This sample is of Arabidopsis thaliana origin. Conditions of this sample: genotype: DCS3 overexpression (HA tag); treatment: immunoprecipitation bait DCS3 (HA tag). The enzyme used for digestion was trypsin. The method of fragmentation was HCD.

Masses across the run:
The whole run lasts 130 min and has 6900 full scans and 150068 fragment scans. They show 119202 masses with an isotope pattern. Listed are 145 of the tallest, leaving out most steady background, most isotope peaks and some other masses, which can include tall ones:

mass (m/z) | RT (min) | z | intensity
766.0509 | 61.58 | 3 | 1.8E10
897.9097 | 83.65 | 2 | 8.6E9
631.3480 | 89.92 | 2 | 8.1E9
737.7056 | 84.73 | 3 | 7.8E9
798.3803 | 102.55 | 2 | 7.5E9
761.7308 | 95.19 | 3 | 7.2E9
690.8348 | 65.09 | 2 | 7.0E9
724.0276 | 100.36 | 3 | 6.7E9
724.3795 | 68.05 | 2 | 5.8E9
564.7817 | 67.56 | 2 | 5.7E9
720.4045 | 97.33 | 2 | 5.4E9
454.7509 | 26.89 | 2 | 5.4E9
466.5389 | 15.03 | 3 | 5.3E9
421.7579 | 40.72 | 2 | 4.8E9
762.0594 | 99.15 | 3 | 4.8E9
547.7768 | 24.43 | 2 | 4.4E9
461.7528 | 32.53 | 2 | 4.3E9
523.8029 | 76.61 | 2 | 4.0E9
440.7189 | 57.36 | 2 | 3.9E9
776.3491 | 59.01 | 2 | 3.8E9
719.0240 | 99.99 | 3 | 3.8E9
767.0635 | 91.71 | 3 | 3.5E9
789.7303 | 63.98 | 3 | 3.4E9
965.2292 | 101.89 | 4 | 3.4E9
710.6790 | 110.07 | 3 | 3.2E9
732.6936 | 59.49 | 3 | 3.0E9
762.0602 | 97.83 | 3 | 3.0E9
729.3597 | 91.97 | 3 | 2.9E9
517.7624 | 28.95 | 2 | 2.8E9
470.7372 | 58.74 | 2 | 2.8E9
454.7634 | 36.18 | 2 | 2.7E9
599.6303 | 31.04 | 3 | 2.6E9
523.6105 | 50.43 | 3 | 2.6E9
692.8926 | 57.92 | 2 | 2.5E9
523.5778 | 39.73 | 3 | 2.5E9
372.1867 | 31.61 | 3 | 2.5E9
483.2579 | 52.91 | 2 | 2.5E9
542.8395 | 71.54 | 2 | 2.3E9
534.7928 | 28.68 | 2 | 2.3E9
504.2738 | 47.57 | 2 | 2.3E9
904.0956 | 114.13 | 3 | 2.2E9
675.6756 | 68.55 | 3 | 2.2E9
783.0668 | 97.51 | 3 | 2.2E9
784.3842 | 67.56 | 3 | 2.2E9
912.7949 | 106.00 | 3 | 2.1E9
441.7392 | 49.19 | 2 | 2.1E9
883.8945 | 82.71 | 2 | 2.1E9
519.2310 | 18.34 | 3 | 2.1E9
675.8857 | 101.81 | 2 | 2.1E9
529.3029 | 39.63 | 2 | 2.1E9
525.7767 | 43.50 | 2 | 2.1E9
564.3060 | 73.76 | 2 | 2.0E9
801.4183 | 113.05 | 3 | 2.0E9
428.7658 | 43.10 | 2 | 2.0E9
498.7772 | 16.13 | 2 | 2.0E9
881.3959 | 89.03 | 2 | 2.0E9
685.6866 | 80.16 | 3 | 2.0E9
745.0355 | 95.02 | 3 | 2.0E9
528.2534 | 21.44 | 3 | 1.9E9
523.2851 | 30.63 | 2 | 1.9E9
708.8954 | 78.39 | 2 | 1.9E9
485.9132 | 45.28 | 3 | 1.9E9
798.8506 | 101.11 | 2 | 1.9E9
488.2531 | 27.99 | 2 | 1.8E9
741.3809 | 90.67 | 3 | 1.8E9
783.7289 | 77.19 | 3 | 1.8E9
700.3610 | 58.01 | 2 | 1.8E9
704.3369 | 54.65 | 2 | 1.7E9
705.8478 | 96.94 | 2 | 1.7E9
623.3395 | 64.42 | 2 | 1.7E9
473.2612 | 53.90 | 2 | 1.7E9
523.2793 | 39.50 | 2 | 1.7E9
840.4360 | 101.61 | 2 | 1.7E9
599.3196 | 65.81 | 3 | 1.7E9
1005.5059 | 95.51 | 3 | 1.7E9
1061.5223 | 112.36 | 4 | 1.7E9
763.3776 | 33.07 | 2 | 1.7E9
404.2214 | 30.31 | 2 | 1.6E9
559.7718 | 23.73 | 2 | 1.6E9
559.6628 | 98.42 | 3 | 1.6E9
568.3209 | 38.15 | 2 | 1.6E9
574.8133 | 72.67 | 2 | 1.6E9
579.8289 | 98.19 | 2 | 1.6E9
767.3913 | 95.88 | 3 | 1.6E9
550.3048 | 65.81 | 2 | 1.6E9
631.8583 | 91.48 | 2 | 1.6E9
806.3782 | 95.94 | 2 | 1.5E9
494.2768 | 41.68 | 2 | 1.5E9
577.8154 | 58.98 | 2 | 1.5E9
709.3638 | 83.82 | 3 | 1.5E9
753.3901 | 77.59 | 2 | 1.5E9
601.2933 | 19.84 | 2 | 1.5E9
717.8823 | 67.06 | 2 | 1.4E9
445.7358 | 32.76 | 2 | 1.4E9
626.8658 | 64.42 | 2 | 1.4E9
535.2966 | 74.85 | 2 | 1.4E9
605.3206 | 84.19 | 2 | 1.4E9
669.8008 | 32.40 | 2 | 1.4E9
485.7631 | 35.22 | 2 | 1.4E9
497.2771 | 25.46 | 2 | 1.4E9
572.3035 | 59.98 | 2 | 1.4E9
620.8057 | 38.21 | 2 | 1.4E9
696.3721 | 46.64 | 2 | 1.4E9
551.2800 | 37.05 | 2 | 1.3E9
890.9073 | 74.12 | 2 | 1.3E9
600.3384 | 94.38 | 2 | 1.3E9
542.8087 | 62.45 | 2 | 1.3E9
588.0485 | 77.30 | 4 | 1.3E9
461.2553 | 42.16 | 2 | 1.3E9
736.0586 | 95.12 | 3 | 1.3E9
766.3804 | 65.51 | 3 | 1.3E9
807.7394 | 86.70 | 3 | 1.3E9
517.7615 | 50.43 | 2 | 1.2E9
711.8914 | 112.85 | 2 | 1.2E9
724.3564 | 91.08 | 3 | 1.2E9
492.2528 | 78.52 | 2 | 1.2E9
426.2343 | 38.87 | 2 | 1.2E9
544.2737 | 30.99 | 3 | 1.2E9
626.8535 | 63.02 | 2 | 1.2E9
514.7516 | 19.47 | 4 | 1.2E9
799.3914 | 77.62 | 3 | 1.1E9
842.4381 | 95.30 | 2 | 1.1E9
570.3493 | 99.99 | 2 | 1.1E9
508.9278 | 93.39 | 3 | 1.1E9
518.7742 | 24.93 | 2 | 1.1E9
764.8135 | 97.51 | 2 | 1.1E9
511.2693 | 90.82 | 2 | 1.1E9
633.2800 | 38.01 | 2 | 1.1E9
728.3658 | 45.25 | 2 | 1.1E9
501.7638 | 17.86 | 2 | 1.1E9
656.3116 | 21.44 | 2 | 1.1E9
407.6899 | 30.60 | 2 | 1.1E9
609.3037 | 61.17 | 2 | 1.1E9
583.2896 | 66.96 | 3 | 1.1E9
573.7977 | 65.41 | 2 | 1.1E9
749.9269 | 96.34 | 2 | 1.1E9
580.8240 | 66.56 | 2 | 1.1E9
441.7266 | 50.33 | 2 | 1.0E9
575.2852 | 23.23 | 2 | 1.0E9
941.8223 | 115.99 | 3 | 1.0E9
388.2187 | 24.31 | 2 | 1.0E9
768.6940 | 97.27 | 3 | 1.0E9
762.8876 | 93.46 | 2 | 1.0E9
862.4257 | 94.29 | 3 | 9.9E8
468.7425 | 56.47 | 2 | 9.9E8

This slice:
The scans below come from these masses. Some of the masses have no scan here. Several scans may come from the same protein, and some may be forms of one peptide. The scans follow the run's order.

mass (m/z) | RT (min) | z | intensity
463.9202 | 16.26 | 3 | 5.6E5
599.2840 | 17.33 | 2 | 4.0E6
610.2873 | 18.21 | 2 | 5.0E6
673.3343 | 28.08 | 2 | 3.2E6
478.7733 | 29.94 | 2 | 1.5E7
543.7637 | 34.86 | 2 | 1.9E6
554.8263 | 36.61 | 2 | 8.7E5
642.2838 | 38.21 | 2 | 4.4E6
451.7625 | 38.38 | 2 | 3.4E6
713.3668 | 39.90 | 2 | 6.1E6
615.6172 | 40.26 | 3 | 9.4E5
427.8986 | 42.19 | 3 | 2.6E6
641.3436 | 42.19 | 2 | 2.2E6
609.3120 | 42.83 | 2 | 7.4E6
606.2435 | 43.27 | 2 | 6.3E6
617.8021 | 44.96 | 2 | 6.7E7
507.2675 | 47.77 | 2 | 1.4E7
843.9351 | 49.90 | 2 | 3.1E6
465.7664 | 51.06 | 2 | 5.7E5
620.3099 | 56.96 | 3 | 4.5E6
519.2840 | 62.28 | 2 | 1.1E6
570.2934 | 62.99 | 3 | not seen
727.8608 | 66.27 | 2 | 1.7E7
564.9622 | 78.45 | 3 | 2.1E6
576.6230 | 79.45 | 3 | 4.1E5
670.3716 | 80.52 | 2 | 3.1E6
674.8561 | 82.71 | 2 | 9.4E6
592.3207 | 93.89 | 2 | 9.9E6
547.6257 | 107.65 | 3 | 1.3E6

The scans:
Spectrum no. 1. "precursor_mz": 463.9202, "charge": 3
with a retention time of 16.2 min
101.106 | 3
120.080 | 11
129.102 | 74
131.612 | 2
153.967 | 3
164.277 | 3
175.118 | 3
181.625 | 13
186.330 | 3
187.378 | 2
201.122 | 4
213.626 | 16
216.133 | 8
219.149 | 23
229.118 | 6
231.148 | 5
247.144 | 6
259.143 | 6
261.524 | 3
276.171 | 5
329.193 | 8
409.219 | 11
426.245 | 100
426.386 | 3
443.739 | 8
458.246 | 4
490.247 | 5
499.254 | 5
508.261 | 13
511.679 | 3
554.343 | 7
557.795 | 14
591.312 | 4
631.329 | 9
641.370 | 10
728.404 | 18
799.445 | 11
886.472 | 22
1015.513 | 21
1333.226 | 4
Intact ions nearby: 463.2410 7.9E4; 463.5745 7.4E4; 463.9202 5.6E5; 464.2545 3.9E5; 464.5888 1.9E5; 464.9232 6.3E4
Top candidate: KFVESASSKPGPR, probability 0.99
Protein: Signal recognition particle subunit SRP54, chloroplastic (FFC, P37107)
Annotated peaks: a1 (101.106); immonium F (120.080); y1 (175.118); internal VE-CO (201.122); y4(2+) (213.626); internal SK (216.133); internal FV-CO (219.149); internal VE (229.118); internal FV (247.144); b2-NH3 (259.143); b2 (276.171); y3 (329.193); y4-NH3 (409.219); y4 (426.245); y9(2+) (443.739); precursor-NH3(3+) (458.246); y10-H2O(2+) (499.254); y10(2+) (508.261); y5 (554.343); y11(2+) (557.795); b5 (591.312); y12(2+) (631.329); y6 (641.370); y7 (728.404); y8 (799.445); y9 (886.472); y10 (1015.513)

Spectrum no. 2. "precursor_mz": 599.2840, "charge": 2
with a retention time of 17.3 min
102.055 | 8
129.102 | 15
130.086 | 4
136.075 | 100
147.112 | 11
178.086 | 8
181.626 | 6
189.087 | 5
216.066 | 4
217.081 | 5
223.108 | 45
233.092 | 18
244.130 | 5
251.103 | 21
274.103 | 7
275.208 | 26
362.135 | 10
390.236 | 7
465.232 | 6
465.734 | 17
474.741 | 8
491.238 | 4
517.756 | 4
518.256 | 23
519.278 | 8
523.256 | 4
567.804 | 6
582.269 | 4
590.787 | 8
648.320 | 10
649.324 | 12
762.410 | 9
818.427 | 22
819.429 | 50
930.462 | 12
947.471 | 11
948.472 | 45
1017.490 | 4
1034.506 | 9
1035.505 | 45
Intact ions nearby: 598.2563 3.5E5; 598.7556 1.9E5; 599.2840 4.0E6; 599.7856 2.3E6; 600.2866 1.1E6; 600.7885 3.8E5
Top candidate: YSEGLEEDKK, probability 0.99
Protein: Small ribosomal subunit protein uS3c (rps3, P56798)
Annotated peaks: immonium E (102.055); y1-H2O (129.102); y1-NH3 (130.086); immonium Y (136.075); y1 (147.112); internal SE-CO (189.087); internal SE (217.081); a2 (223.108); b2-H2O (233.092); internal DK (244.130); b2 (251.103); internal SEG (274.103); y2 (275.208); b3-H2O (362.135); y3 (390.236); y8-H2O(2+) (465.232); y9(2+) (517.756); y4 (519.278); y5 (648.320); y7 (818.427); y8 (947.471); y9 (1034.506)

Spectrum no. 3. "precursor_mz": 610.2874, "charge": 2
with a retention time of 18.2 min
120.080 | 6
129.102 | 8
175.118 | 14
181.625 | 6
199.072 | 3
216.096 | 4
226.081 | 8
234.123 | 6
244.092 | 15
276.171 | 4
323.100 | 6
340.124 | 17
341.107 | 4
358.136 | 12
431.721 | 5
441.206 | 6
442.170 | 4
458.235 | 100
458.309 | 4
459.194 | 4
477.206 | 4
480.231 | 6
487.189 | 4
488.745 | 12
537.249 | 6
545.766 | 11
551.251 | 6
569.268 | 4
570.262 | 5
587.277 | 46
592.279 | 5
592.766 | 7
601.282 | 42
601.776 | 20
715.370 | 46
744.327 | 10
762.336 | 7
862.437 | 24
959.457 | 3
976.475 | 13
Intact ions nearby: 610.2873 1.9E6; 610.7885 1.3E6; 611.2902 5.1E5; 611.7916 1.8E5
Top candidate: ENNFKEPGER, probability 0.99
Protein: Catalase-2 (CAT2, P25819)
Annotated peaks: immonium F (120.080); y1 (175.118); a2 (216.096); b2-H2O (226.081); b2 (244.092); internal FK (276.171); b3-H2O (340.124); b3-NH3 (341.107); b3 (358.136); y7(2+) (431.721); y4-NH3 (441.206); y4 (458.235); y8-NH3(2+) (480.231); b4-H2O (487.189); y8(2+) (488.745); y9-NH3(2+) (537.249); y9(2+) (545.766); y5-H2O (569.268); y5 (587.277); precursor-H2O(2+) (601.282); precursor-NH3(2+) (601.776); y6 (715.370); b6-H2O (744.327); b6 (762.336); y7 (862.437); y8-NH3 (959.457); y8 (976.475)

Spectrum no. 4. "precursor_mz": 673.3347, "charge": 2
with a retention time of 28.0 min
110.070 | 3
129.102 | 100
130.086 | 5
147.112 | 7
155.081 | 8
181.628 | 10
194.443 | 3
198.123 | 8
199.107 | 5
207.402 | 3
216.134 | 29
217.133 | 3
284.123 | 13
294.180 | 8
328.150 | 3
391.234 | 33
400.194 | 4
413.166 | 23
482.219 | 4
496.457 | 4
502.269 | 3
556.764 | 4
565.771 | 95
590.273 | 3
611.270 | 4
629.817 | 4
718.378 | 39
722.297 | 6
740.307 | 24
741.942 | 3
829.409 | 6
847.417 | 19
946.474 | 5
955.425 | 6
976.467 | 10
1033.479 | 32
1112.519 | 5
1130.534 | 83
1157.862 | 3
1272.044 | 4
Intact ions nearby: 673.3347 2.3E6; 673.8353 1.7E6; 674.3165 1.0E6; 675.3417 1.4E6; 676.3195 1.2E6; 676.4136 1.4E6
Top candidate: SKPGEEPTEPFK, probability 0.99
Protein: At1g05205 (At1g05205, Q8LG56)
Annotated peaks: y1-H2O (129.102); y1-NH3 (130.086); y1 (147.112); internal PG (155.081); b2-H2O (198.123); b2-NH3 (199.107); b2 (216.134); internal PGE (284.123); y2 (294.180); internal EPT (328.150); y3 (391.234); internal PGEE (413.166); b5-NH3 (482.219); y4-H2O (502.269); y10-H2O(2+) (556.764); y10(2+) (565.771); b6-NH3 (611.270); y11(2+) (629.817); y6 (718.378); y7-H2O (829.409); y7 (847.417); b9 (955.425); y8 (976.467); y9 (1033.479); y10-H2O (1112.519); y10 (1130.534)

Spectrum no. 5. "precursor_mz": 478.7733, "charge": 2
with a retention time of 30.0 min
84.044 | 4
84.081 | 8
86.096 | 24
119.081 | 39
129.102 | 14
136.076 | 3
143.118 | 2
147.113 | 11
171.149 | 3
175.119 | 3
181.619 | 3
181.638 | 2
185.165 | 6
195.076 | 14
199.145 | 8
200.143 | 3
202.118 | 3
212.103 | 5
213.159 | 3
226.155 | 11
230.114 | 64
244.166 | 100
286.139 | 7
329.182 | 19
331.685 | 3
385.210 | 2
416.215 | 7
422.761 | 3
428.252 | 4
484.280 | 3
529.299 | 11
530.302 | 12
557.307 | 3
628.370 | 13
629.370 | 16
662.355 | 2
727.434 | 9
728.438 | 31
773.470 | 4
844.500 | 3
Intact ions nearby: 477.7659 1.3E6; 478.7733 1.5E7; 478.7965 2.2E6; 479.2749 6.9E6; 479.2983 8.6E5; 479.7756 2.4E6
Top candidate: TQVVIGDPK, probability 0.99
Protein: F21M12.12 protein (F21M12.12, O04495)
Annotated peaks: immonium Q-NH3 (84.044); immonium K-NH3 (84.081); immonium L/I (86.096); y1-H2O (129.102); y1 (147.113); internal VV-CO (171.149); internal VI-CO (185.165); internal VV (199.145); a2 (202.118); b2-H2O (212.103); internal VI (213.159); y2-H2O (226.155); b2 (230.114); y2 (244.166); internal IGD (286.139); b3 (329.182); internal VIGD (385.210); y4 (416.215); b4 (428.252); y5 (529.299); y6 (628.370); y7 (727.434)

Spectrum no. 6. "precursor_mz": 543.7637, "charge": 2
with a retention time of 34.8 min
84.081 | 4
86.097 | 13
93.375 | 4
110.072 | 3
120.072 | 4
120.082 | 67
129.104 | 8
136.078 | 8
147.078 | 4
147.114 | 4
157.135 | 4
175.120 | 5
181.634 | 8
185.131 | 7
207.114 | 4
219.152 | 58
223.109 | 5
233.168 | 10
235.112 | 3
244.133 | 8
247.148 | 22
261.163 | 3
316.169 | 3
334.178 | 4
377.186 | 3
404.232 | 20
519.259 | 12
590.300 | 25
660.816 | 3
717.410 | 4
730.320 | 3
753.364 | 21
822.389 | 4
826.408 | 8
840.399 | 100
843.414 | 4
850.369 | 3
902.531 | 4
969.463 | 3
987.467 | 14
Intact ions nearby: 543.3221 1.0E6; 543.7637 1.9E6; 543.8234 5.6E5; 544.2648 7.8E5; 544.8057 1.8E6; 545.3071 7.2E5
Top candidate: VFSYADTQR, probability 0.99
Protein: Catalase-2 (CAT2, P25819)
Annotated peaks: immonium F (120.082); immonium Y (136.078); y1 (175.120); internal FS-CO (207.114); a2 (219.152); internal FS (235.112); b2 (247.148); b3-H2O (316.169); b3 (334.178); y6(2+) (377.186); y3 (404.232); y4 (519.259); y5 (590.300); y6 (753.364); y7-H2O (822.389); y7 (840.399); y8-H2O (969.463); y8 (987.467)

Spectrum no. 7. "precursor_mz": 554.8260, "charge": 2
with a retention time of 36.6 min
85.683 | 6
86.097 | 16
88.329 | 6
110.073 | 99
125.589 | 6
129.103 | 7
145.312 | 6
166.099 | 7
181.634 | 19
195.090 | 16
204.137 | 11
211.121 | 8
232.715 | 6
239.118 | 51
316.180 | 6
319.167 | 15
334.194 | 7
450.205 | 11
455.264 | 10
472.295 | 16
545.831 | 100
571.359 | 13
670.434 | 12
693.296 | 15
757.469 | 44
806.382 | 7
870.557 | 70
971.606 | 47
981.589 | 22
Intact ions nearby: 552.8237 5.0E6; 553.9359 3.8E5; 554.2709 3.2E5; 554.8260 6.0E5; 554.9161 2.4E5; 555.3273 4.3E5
Top candidate: HTISVVPVTR, probability 0.99
Protein: hypothetical protein (AT9943_LOCUS8805, A0A7G2EEL2)
Annotated peaks: immonium L/I (86.097); immonium H (110.073); a2 (211.121); b2 (239.118); b3-H2O (334.194); y4-NH3 (455.264); y4 (472.295); precursor-H2O(2+) (545.831); y6 (670.434); y7 (757.469); y8 (870.557); y9 (971.606)

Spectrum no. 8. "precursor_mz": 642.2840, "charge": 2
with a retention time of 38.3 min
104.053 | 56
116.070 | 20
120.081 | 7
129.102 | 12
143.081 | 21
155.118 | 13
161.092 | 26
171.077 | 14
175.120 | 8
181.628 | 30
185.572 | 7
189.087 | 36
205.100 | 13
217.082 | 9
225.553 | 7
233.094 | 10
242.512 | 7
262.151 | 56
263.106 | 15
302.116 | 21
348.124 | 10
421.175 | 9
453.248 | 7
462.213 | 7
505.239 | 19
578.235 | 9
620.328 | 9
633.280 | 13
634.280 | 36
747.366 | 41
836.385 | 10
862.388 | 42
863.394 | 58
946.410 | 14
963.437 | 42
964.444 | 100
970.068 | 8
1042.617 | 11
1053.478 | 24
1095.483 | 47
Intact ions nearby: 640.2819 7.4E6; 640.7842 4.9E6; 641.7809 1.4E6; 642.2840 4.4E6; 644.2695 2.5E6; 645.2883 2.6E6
Top candidate: STMTDLEQDSR via the M+1 peak, probability 0.99
Protein: hypothetical protein (AT9943_LOCUS18768, A0A7G2F6F4)
Annotated peaks: immonium M (104.053); a2 (161.092); b2-H2O (171.077); y1 (175.120); b2 (189.087); internal TM-CO (205.100); internal TD (217.082); internal TM (233.094); y2 (262.151); b3-H2O (302.116); internal MTD (348.124); b4 (421.175); y4 (505.239); y5 (634.280); y6 (747.366); y7 (862.388); y7 iso1 (863.394); y8-NH3 (946.410); y8 (963.437); y8 iso1 (964.444)

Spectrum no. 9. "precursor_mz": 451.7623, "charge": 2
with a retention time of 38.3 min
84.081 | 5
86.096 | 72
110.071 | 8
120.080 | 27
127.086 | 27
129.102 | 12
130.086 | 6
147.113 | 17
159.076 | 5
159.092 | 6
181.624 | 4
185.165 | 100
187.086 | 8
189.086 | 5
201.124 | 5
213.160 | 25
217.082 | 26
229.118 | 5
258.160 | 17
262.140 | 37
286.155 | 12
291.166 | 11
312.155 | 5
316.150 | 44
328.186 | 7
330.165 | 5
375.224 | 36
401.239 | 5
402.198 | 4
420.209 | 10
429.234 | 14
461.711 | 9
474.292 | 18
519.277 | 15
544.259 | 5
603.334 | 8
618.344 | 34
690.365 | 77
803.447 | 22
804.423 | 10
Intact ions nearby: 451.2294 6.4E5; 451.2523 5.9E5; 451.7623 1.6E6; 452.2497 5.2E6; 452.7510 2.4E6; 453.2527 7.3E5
Top candidate: VLSEVIDK, probability 0.99
Protein: hypothetical protein (AT9943_LOCUS18768, A0A7G2F6F4)
Annotated peaks: immonium K-NH3 (84.081); immonium L/I (86.096); y1-H2O (129.102); y1-NH3 (130.086); y1 (147.113); a2 (185.165); internal SE-CO (189.086); internal LS (201.124); b2 (213.160); internal SE (217.082); internal EV (229.118); y2 (262.140); internal LSE-H2O (312.155); internal SEV (316.150); internal VID (328.186); internal LSE (330.165); y3 (375.224); a4 (401.239); b4 (429.234); y4 (474.292); y5 (603.334); y6 (690.365); y7 (803.447)

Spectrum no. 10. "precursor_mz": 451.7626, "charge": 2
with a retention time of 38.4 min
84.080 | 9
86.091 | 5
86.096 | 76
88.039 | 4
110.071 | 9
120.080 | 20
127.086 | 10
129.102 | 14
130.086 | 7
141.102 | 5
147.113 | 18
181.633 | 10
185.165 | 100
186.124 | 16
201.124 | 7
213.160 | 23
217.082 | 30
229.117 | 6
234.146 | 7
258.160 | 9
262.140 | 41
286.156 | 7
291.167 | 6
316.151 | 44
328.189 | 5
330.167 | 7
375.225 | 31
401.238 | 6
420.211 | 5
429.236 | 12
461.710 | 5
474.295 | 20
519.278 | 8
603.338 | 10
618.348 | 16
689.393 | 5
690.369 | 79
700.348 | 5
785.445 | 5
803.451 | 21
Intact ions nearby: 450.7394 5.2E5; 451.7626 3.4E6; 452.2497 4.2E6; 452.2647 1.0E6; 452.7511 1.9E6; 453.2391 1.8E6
Same precursor as scan 9 and at about the same time. Recurring here: that scan's b4, y1, y2, y3, y4, y5, y6 and y7.
Top candidate: VLSEVIDK, probability 0.99
Protein: hypothetical protein (AT9943_LOCUS18768, A0A7G2F6F4)
Annotated peaks: immonium K-NH3 (84.080); immonium L/I (86.096); immonium D (88.039); y1-H2O (129.102); y1-NH3 (130.086); y1 (147.113); a2 (185.165); internal LS (201.124); b2 (213.160); internal SE (217.082); internal EV (229.117); y2 (262.140); internal SEV (316.151); internal VID (328.189); internal LSE (330.167); y3 (375.225); a4 (401.238); b4 (429.236); y4 (474.295); y5 (603.338); y6 (690.369); y7-H2O (785.445); y7 (803.451)

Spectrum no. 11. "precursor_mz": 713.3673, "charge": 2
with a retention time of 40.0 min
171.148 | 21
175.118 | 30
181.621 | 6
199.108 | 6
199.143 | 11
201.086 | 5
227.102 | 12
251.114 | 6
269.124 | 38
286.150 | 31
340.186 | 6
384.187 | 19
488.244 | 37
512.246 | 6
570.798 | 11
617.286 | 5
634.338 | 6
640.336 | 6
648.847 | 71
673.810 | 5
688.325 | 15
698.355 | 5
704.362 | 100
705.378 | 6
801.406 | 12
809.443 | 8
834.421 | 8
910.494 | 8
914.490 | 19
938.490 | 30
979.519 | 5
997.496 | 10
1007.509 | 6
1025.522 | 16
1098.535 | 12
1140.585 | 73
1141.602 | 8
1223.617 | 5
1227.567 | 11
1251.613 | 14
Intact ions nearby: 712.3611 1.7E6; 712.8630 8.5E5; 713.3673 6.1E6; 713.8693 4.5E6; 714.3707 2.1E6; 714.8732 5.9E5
Top candidate: ERPELLAESPER, probability 0.99
Protein: Signal recognition particle subunit SRP54, chloroplastic (FFC, P37107)
Annotated peaks: y1 (175.118); internal PE-CO (199.108); internal AE (201.086); internal PE (227.102); b2-NH3 (269.124); b2 (286.150); internal PEL (340.186); y3-NH3 (384.187); y4 (488.244); b4 (512.246); y10(2+) (570.798); y5 (617.286); y11-NH3(2+) (640.336); y11(2+) (648.847); y6 (688.325); precursor-H2O(2+) (704.362); y7 (801.406); b7 (809.443); a8 (910.494); y8 (914.490); b8 (938.490); b9-H2O (1007.509); b9 (1025.522); y10 (1140.585); a11 (1223.617); b11 (1251.613)

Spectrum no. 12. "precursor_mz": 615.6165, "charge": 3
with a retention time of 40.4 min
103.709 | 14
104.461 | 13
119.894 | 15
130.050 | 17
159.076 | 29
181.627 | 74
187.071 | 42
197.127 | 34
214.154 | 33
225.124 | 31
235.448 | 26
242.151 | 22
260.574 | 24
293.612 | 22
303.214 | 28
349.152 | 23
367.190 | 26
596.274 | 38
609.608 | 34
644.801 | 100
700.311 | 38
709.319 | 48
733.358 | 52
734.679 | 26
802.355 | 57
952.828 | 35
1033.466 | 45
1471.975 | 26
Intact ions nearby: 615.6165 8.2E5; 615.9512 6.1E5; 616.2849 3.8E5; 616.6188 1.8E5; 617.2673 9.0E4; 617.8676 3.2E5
Top candidate: QLGEEGPTGNEWEDRK, probability 0.90
Protein: DNA-directed RNA polymerase subunit beta' (rpoC1, P56763)
Annotated peaks: internal TG (159.076); internal GE (187.071); a2 (214.154); b2-NH3 (225.124); b2 (242.151); y2 (303.214); y5(2+) (367.190); b6-H2O (596.274); precursor-H2O(3+) (609.608); y11(2+) (644.801); y12-H2O(2+) (700.311); y12(2+) (709.319); y5 (733.358); y14(2+) (802.355); y8 (1033.466)

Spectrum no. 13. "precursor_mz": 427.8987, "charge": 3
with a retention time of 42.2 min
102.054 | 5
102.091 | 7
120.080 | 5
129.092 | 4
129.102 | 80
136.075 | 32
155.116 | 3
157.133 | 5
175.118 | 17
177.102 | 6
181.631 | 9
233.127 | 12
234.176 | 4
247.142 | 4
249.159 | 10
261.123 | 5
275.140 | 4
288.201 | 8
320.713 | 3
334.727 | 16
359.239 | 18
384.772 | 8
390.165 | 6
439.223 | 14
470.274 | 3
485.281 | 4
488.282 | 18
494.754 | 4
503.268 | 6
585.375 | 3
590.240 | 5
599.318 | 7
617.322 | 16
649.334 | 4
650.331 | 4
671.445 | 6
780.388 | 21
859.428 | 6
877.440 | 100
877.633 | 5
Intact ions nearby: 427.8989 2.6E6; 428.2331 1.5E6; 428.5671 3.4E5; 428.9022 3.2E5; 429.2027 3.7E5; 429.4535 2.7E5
Top candidate: LYKPYEEAIR, probability 0.99
Protein: hypothetical protein (AT9943_LOCUS18768, A0A7G2F6F4)
Annotated peaks: immonium E (102.054); immonium Y (136.075); y1 (175.118); internal PY-CO (233.127); a2 (249.159); internal PY (261.123); y2 (288.201); y3 (359.239); internal PYE (390.165); y7(2+) (439.223); y4-H2O (470.274); b4-NH3 (485.281); y4 (488.282); y8-NH3(2+) (494.754); y8(2+) (503.268); internal PYEEA (590.240); y5-H2O (599.318); y5 (617.322); y6 (780.388); y7-H2O (859.428); y7 (877.440)

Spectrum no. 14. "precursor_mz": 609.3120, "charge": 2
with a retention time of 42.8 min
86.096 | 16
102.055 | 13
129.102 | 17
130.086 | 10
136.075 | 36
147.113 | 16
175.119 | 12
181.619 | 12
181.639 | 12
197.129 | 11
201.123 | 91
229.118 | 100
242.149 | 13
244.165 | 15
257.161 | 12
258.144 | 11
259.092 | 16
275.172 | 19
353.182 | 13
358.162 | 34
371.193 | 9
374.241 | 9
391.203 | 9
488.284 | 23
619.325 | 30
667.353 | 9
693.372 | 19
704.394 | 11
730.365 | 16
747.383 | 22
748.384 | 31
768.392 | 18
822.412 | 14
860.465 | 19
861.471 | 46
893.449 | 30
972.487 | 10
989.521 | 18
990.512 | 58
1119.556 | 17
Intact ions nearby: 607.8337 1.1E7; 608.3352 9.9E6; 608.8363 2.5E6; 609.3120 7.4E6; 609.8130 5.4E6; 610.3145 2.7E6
Top candidate: VEELQMNVQK, probability 0.99
Protein: Small ribosomal subunit protein uS3c (rps3, P56798)
Annotated peaks: immonium L/I (86.096); immonium E (102.055); y1-H2O (129.102); y1-NH3 (130.086); y1 (147.113); a2 (201.123); b2 (229.118); internal LQ (242.149); y2-H2O (257.161); y2-NH3 (258.144); internal EE (259.092); y2 (275.172); internal ELQ-H2O (353.182); b3 (358.162); internal ELQ (371.193); y3 (374.241); y4 (488.284); y5 (619.325); y6 (747.383); y7 (860.465); y8-NH3 (972.487)

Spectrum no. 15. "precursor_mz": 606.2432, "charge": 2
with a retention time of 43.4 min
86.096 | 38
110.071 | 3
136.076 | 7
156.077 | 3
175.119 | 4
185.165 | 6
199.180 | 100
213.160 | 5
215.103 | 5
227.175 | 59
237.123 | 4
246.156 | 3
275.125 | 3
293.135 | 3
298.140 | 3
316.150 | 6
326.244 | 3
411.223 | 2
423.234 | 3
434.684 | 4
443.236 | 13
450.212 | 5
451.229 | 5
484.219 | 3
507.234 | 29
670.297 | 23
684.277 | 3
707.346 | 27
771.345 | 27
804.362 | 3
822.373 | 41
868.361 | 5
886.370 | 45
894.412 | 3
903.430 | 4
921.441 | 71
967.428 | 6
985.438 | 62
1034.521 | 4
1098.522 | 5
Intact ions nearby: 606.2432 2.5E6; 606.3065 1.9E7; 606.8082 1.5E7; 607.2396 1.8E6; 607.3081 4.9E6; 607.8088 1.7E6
Top candidate: HMDGSGVNTYM, probability 0.45
Protein: Catalase-2 (CAT2, P25819), if the peptide is right
Annotated peaks: immonium H (110.071); immonium Y (136.076); b7 (684.277); y7 (771.345)

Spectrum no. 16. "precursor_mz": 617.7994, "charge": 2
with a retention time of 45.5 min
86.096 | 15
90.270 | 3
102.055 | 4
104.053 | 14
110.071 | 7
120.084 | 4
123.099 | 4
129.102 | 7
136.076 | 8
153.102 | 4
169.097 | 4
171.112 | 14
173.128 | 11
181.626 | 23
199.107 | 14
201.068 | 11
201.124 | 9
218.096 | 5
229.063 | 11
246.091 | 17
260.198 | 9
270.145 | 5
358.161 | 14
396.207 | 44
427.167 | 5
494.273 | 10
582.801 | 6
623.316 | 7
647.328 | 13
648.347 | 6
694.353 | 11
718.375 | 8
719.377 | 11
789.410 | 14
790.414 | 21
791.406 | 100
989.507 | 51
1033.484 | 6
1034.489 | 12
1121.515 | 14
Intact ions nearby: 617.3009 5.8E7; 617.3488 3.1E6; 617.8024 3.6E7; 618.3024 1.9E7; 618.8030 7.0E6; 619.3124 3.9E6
Top candidate: MNPTPAETFAR, probability 0.95
Protein: hypothetical protein (AT9943_LOCUS18768, A0A7G2F6F4)
Annotated peaks: immonium E (102.055); immonium M (104.053); internal PA (169.097); internal PT-CO (171.112); internal PT (199.107); a2 (218.096); b2-NH3 (229.063); b2 (246.091); internal TPA (270.145); y7(2+) (396.207); b4-NH3 (427.167); y4 (494.273); y5 (623.316); y6 (694.353); y7 (791.406); y9 (989.507)

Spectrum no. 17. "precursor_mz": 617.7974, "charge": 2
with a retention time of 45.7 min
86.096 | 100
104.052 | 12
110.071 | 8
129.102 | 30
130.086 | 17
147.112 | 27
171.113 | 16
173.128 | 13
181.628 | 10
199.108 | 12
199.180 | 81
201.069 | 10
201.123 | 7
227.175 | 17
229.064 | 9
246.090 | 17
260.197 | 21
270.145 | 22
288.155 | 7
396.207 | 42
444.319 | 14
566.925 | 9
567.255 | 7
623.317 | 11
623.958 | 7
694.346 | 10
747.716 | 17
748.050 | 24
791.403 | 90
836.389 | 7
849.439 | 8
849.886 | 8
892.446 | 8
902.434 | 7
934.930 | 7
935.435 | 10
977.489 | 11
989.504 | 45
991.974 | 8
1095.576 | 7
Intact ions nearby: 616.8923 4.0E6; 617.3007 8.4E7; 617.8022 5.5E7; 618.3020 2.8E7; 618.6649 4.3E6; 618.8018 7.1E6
Same precursor as scan 16 and at about the same time. Shared peaks include scan 16's b2, y5, y6, y7, y7(2+) and y9.
Top candidate: MNPTPAETFAR, probability 0.99
Protein: hypothetical protein (AT9943_LOCUS18768, A0A7G2F6F4)
Annotated peaks: immonium M (104.052); b2-NH3 (229.064); b2 (246.090); internal TPA (270.145); y7(2+) (396.207); y5 (623.317); y6 (694.346); y7 (791.403); y8 (892.446); y9 (989.504)

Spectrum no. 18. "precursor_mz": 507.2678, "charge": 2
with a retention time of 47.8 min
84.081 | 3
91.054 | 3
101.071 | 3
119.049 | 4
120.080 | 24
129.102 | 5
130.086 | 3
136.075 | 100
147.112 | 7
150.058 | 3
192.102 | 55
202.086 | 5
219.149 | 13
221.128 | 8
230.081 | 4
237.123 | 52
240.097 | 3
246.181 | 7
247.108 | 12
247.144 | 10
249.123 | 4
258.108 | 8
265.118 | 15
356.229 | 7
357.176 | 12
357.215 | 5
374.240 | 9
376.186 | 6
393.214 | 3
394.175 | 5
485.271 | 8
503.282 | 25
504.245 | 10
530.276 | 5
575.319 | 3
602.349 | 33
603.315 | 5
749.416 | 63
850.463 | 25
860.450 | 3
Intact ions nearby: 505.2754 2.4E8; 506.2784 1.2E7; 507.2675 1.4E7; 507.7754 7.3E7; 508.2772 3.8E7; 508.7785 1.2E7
Top candidate: YTFVEQVK, probability 0.99
Protein: T-complex protein 1 subunit zeta 1 (CCT6A, Q9M888) (or a close relative)
Annotated peaks: immonium K-NH3 (84.081); immonium Q (101.071); immonium F (120.080); y1-H2O (129.102); y1-NH3 (130.086); immonium Y (136.075); y1 (147.112); internal FV-CO (219.149); internal TF-CO (221.128); a2 (237.123); internal EQ-H2O (240.097); y2 (246.181); b2-H2O (247.108); internal FV (247.144); internal TF (249.123); internal EQ (258.108); b2 (265.118); y3-H2O (356.229); internal VEQ (357.176); y3-NH3 (357.215); y3 (374.240); internal FVE (376.186); b3-H2O (394.175); y4-H2O (485.271); y4 (503.282); internal FVEQ (504.245); y5 (602.349); y6 (749.416); y7 (850.463)

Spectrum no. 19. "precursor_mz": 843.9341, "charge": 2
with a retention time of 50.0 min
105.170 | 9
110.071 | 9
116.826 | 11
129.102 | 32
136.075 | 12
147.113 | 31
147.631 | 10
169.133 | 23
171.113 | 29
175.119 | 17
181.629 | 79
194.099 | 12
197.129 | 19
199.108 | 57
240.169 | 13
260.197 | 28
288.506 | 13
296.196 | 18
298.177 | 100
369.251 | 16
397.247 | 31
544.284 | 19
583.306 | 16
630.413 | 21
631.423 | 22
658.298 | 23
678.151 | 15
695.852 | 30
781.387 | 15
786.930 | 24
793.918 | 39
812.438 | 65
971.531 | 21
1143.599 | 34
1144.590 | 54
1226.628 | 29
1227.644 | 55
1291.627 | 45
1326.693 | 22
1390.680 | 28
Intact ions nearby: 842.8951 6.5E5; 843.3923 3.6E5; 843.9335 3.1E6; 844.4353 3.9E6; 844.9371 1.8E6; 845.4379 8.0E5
Top candidate: TPVVM[Oxidation]GDEPDKEILK, probability 0.99
Protein: T-complex protein 1 subunit zeta 1 (CCT6A, Q9M888)
Annotated peaks: y1-H2O (129.102); y1 (147.113); a2 (171.113); b2 (199.108); y2 (260.197); internal PVV (296.196); b3 (298.177); a4 (369.251); b4 (397.247); b5 (544.284); internal PDKEI (583.306); y5 (630.413); y8 (971.531); y10 (1143.599); y11-CH4SO (1226.628)

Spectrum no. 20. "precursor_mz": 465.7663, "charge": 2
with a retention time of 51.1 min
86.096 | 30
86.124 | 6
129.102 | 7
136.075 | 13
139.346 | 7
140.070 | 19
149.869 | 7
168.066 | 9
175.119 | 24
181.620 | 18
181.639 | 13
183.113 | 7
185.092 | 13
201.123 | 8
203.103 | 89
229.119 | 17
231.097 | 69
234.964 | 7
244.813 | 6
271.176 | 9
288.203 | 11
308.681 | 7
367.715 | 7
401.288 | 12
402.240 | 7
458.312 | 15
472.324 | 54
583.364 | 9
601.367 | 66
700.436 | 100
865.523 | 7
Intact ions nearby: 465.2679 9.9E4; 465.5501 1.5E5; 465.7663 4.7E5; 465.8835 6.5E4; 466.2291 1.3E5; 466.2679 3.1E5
Top candidate: TEVEALIR, probability 0.99
Protein: Trihelix transcription factor GT-2 (GT-2, Q39117)
Annotated peaks: immonium L/I (86.096); y1 (175.119); internal EV-CO (201.123); a2 (203.103); internal EV (229.119); b2 (231.097); y2-NH3 (271.176); y2 (288.203); y3 (401.288); y4 (472.324); y5 (601.367); y6 (700.436)

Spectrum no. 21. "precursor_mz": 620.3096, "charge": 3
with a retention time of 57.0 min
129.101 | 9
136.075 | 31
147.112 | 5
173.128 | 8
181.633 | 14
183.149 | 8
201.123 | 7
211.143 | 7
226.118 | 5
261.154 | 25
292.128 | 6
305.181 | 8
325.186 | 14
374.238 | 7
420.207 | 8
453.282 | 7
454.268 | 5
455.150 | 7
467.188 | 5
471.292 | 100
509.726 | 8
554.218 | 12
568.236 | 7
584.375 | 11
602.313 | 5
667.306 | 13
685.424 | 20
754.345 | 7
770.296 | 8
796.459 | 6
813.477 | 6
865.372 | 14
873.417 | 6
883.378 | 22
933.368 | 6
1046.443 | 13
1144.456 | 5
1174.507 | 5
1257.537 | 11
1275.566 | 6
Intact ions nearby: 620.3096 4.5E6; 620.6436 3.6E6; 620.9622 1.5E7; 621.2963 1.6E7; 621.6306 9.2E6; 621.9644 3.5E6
Top candidate: ISDDHVSEYQTIPLNK, probability 0.99
Protein: COP9 signalosome complex subunit 5a (CSN5A, Q8LAZ7)
Annotated peaks: y1-H2O (129.101); immonium Y (136.075); y1 (147.112); a2 (173.128); internal IP-CO (183.149); b2 (201.123); internal IP (211.143); y2 (261.154); internal YQ (292.128); internal PLN (325.186); y3 (374.238); y4-H2O (453.282); y4-NH3 (454.268); internal SDDH (455.150); internal DDHV (467.188); y4 (471.292); b5 (568.236); y5 (584.375); b6 (667.306); y6 (685.424); b7 (754.345); y7-NH3 (796.459); y7 (813.477); b8-H2O (865.372); y15(2+) (873.417); b8 (883.378); b9 (1046.443); b10 (1174.507); b11-H2O (1257.537); b11 (1275.566)

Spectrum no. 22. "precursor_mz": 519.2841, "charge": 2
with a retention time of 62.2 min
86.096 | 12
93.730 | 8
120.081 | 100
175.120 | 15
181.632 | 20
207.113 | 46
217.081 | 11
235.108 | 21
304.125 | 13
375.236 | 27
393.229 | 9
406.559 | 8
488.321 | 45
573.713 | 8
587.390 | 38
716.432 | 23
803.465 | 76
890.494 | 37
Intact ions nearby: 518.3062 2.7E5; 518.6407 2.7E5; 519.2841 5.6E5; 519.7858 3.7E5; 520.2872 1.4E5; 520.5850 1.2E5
Top candidate: FSSEVISLR, probability 0.99
Protein: hypothetical protein (AT9943_LOCUS8805, A0A7G2EEL2)
Annotated peaks: immonium L/I (86.096); immonium F (120.081); y1 (175.120); a2 (207.113); internal SE (217.081); b2 (235.108); y3 (375.236); y7-H2O(2+) (393.229); y4 (488.321); y5 (587.390); y6 (716.432); y7 (803.465); y8 (890.494)

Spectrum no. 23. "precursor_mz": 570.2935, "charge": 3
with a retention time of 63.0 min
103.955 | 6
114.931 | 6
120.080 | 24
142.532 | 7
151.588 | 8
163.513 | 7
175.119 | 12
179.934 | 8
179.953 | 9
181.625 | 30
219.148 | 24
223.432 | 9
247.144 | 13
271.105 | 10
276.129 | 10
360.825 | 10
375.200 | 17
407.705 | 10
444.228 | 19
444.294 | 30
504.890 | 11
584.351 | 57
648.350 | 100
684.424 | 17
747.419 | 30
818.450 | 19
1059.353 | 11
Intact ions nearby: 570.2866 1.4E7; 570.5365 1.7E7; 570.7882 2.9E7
Top candidate: FVQSVSDQAVGM[Oxidation]GVIR, probability 0.90
Protein: Signal recognition particle subunit SRP54, chloroplastic (FFC, P37107)
Annotated peaks: immonium F (120.080); y1 (175.119); a2 (219.148); b2 (247.144); b3 (375.200); b4-H2O (444.228); y4 (444.294); y6-CH4SO (584.351); y6 (648.350); y7 (747.419); y8 (818.450)

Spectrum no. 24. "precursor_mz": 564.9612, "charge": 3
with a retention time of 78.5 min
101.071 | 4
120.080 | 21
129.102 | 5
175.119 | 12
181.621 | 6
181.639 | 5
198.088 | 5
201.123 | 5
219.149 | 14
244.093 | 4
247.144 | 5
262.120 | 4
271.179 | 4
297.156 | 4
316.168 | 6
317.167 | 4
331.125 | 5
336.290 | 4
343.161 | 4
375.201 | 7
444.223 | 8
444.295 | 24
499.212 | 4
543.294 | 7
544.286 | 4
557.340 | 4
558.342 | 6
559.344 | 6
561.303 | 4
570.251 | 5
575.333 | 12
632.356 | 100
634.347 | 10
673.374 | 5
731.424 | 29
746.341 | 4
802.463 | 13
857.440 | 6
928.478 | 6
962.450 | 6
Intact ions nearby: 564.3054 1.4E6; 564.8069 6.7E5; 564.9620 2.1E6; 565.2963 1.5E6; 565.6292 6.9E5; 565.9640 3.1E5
Relative to scan 23, the neutral mass is about 16.00 Da lighter. Shared peaks include scan 23's b2, b3, y1 and y4. Moved by the same mass: scan 23's y6 to 632.356, y7 to 731.424, y8 to 802.463.
Top candidate: FVQSVSDQAVGMGVIR, probability 0.99
Protein: Signal recognition particle subunit SRP54, chloroplastic (FFC, P37107)
Annotated peaks: immonium Q (101.071); immonium F (120.080); y1 (175.119); a2 (219.149); internal DQ (244.093); b2 (247.144); y2-NH3 (271.179); internal SDQ (331.125); b3 (375.201); b4-H2O (444.223); y4 (444.295); b5-H2O (543.294); b5 (561.303); y5 (575.333); y6 (632.356); y7 (731.424); b7-NH3 (746.341); y8 (802.463); b9 (962.450)

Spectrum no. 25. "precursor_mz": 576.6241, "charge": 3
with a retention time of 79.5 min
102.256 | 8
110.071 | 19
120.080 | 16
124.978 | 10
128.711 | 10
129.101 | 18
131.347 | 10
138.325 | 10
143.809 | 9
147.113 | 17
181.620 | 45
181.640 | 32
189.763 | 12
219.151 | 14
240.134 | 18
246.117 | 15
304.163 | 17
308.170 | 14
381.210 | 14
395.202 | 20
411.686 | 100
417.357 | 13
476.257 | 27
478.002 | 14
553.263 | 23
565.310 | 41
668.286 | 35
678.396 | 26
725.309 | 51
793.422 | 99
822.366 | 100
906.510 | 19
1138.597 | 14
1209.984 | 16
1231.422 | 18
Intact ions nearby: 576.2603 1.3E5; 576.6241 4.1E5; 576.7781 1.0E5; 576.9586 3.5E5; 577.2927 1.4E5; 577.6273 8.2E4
Top candidate: GIHSVAIDLPGN[Deamidated]GFSDK, probability 0.98
Protein: Protein AUXIN RESPONSE 4 (AXR4, Q9FZ33)
Annotated peaks: immonium H (110.071); immonium F (120.080); y1-H2O (129.101); y1 (147.113); b3 (308.170); b4 (395.202); y8(2+) (411.686); b5-H2O (476.257); y5 (553.263); b6 (565.310); y6 (668.286); b7 (678.396); y7 (725.309); b8 (793.422); y8 (822.366); b9 (906.510)

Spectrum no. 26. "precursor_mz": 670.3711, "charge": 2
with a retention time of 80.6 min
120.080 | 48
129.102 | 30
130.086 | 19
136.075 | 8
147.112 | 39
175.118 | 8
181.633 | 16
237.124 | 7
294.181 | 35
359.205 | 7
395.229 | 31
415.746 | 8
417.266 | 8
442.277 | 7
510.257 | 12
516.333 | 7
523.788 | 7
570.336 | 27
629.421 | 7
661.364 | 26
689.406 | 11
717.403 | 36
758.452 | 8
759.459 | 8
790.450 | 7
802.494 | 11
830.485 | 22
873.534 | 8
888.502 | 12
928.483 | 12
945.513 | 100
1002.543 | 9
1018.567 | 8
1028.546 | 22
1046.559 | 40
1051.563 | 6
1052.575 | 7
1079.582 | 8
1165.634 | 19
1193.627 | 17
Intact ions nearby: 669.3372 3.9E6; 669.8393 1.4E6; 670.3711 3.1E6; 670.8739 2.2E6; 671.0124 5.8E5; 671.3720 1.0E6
Top candidate: RATLQFLDTFK, probability 0.99
Protein: T-complex protein 1 subunit zeta 1 (CCT6A, Q9M888)
Annotated peaks: immonium F (120.080); y1-H2O (129.102); y1-NH3 (130.086); y1 (147.112); y2 (294.181); b6(2+) (359.205); y3 (395.229); b7(2+) (415.746); b4 (442.277); y4 (510.257); b9(2+) (523.788); b5 (570.336); precursor-H2O(2+) (661.364); a6 (689.406); b6 (717.403); a7 (802.494); b7 (830.485); b8-NH3 (928.483); b8 (945.513); a9 (1018.567); b9-H2O (1028.546); b9 (1046.559); y10-H2O (1165.634); b10 (1193.627)

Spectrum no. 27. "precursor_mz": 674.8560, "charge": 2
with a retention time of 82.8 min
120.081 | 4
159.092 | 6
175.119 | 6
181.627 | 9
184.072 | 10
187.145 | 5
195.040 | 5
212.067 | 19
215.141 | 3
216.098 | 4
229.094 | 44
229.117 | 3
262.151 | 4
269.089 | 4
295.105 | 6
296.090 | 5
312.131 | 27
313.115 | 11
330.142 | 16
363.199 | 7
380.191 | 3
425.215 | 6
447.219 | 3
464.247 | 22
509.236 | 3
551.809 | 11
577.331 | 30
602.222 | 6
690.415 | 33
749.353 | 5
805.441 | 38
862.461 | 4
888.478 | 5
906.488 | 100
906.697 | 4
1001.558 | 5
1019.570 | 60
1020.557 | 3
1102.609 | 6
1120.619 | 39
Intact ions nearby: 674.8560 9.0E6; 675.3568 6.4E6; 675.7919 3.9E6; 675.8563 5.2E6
Top candidate: NNTLTDLLTTSR, probability 0.99
Protein: DNA-directed RNA polymerase subunit beta' (rpoC1, P56763)
Annotated peaks: y1 (175.119); internal TL-CO (187.145); b2-NH3 (212.067); internal TL (215.141); internal NT (216.098); b2 (229.094); internal DL (229.117); y2 (262.151); b3-H2O (312.131); b3-NH3 (313.115); b3 (330.142); y3 (363.199); b4-H2O (425.215); y4-NH3 (447.219); y4 (464.247); y10-H2O(2+) (551.809); y5 (577.331); y6 (690.415); y7 (805.441); y8-H2O (888.478); y8 (906.488); y9-H2O (1001.558); y9 (1019.570); y10-H2O (1102.609); y10 (1120.619)

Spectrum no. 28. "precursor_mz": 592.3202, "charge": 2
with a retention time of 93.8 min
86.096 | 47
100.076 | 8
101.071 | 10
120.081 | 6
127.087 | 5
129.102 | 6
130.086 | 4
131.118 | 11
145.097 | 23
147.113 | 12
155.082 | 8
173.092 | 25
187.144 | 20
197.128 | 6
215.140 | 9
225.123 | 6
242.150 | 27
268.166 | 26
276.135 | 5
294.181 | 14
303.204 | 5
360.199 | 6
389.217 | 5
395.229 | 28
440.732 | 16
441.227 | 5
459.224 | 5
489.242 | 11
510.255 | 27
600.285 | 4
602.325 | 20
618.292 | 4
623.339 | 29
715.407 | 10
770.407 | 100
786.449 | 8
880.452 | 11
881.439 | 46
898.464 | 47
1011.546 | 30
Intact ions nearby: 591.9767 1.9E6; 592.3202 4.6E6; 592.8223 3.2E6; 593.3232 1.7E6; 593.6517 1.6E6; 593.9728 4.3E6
Against scan 26, this peptide measures about 156.10 Da lighter. Recurring here: scan 26's y1, y2, y3 and y4.
Top candidate: ATLQFLDTFK, probability 0.99
Protein: T-complex protein 1 subunit zeta 1 (CCT6A, Q9M888)
Annotated peaks: immonium L/I (86.096); immonium Q (101.071); immonium F (120.081); y1-H2O (129.102); y1-NH3 (130.086); a2 (145.097); y1 (147.113); b2-H2O (155.082); b2 (173.092); internal TL-CO (187.144); internal TL-H2O (197.128); internal TL (215.140); internal LQ (242.150); b3-H2O (268.166); internal QF (276.135); y2 (294.181); internal LQF (389.217); y3 (395.229); y7-H2O(2+) (440.732); y7-NH3(2+) (441.227); y4 (510.255); y5 (623.339); y6 (770.407); y7-H2O (880.452); y7-NH3 (881.439); y7 (898.464); y8 (1011.546)

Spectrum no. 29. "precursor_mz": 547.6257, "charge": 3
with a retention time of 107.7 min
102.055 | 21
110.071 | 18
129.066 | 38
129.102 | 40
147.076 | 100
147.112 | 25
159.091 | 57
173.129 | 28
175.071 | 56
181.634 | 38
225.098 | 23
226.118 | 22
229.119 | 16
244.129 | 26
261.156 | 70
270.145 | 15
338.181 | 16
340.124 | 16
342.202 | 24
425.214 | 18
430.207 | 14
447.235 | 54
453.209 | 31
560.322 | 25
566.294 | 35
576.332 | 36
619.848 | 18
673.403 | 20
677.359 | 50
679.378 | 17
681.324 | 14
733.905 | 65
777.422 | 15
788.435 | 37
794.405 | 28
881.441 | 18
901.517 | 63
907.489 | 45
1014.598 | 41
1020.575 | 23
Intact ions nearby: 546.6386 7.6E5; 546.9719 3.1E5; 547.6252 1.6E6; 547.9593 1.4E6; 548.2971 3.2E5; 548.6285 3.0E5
Top candidate: SSLDSHLLDLLWNK, probability 0.99
Protein: COP9 signalosome complex subunit 5a (CSN5A, Q8LAZ7) (or a close relative)
Annotated peaks: immonium H (110.071); y1-H2O (129.102); a2 (147.076); y1 (147.112); immonium W (159.091); b2 (175.071); internal SH (225.098); internal LD (229.119); y2-NH3 (244.129); y2 (261.156); b3-H2O (270.145); internal SHL (338.181); internal DSH (340.124); internal LLD (342.202); y3-NH3 (430.207); y3 (447.235); internal LDSH (453.209); y4 (560.322); y9(2+) (576.332); y10(2+) (619.848); y5 (673.403); y11(2+) (677.359); y12(2+) (733.905); y13(2+) (777.422); y6 (788.435); y7 (901.517); y8 (1014.598)

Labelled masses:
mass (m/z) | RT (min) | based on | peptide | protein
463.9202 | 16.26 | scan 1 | KFVESASSKPGPR | FFC
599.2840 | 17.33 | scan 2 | YSEGLEEDKK | rps3
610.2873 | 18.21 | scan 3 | ENNFKEPGER | CAT2
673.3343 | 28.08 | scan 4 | SKPGEEPTEPFK | At1g05205 (Q8LG56)
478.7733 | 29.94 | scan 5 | TQVVIGDPK | F21M12.12
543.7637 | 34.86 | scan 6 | VFSYADTQR | CAT2
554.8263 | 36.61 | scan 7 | HTISVVPVTR | hypothetical protein (A0A7G2EEL2)
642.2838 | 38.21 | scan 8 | STMTDLEQDSR via the M+1 peak | hypothetical protein (A0A7G2F6F4)
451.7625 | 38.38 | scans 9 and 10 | VLSEVIDK | hypothetical protein (A0A7G2F6F4)
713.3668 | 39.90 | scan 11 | ERPELLAESPER | FFC
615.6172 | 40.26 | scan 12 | QLGEEGPTGNEWEDRK | rpoC1
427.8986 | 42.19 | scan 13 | LYKPYEEAIR | hypothetical protein (A0A7G2F6F4)
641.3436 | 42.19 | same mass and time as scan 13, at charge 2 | LYKPYEEAIR | hypothetical protein (A0A7G2F6F4)
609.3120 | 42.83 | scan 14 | VEELQMNVQK | rps3
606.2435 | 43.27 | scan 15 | HMDGSGVNTYM (only a guess) | CAT2, if the peptide is right
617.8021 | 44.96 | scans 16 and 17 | MNPTPAETFAR | hypothetical protein (A0A7G2F6F4)
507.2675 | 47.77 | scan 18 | YTFVEQVK | CCT6A (or a close relative)
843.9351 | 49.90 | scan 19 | TPVVM[Oxidation]GDEPDKEILK | CCT6A
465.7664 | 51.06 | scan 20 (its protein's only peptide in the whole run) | TEVEALIR | GT-2 (rests on one peptide)
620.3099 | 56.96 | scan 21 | ISDDHVSEYQTIPLNK | CSN5A
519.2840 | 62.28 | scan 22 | FSSEVISLR | hypothetical protein (A0A7G2EEL2)
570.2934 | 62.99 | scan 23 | FVQSVSDQAVGM[Oxidation]GVIR | FFC
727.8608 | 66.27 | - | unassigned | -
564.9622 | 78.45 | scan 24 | FVQSVSDQAVGMGVIR | FFC
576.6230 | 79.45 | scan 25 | GIHSVAIDLPGN[Deamidated]GFSDK | AXR4
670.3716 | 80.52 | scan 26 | RATLQFLDTFK | CCT6A
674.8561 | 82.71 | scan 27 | NNTLTDLLTTSR | rpoC1
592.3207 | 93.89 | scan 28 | ATLQFLDTFK | CCT6A
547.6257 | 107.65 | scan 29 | SSLDSHLLDLLWNK | CSN5A (or a close relative)

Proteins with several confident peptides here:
- Scans 1, 11, 23 and 24: 3 peptides of Signal recognition particle subunit SRP54, chloroplastic (FFC, P37107). These scans cover residues 127-142, 462-473 and 546-558 of its 564 residues.
- Scans 2 and 14: 2 peptides of Small ribosomal subunit protein uS3c (rps3, P56798). These scans cover residues 29-38 and 92-101 of its 218 residues.
- Scans 3 and 6: 2 peptides of Catalase-2 (CAT2, P25819). These scans cover residues 345-353 and 425-434 of its 492 residues. Scan 15 may belong here too.
- Scans 7 and 22: 2 peptides of hypothetical protein (AT9943_LOCUS8805, A0A7G2EEL2). These scans cover residues 344-352 and 366-375 of its 419 residues.
- Scans 8, 9, 10, 13, 16 and 17: 4 peptides of hypothetical protein (AT9943_LOCUS18768, A0A7G2F6F4). These scans cover residues 87-97, 114-121, 249-258 and 267-277 of its 323 residues.
- Scans 12 and 27: 2 peptides of DNA-directed RNA polymerase subunit beta' (rpoC1, P56763). These scans cover residues 221-236 and 303-314 of its 680 residues.
- Scans 18, 19, 26 and 28: 4 peptides of T-complex protein 1 subunit zeta 1 (CCT6A, Q9M888). These scans cover residues 127-152 and 363-370 of its 535 residues. 1 of the peptides could also come from a close relative.
- Scans 21 and 29: 2 peptides of COP9 signalosome complex subunit 5a (CSN5A, Q8LAZ7). These scans cover residues 199-214 and 235-248 of its 357 residues. 1 of the peptides could also come from a close relative.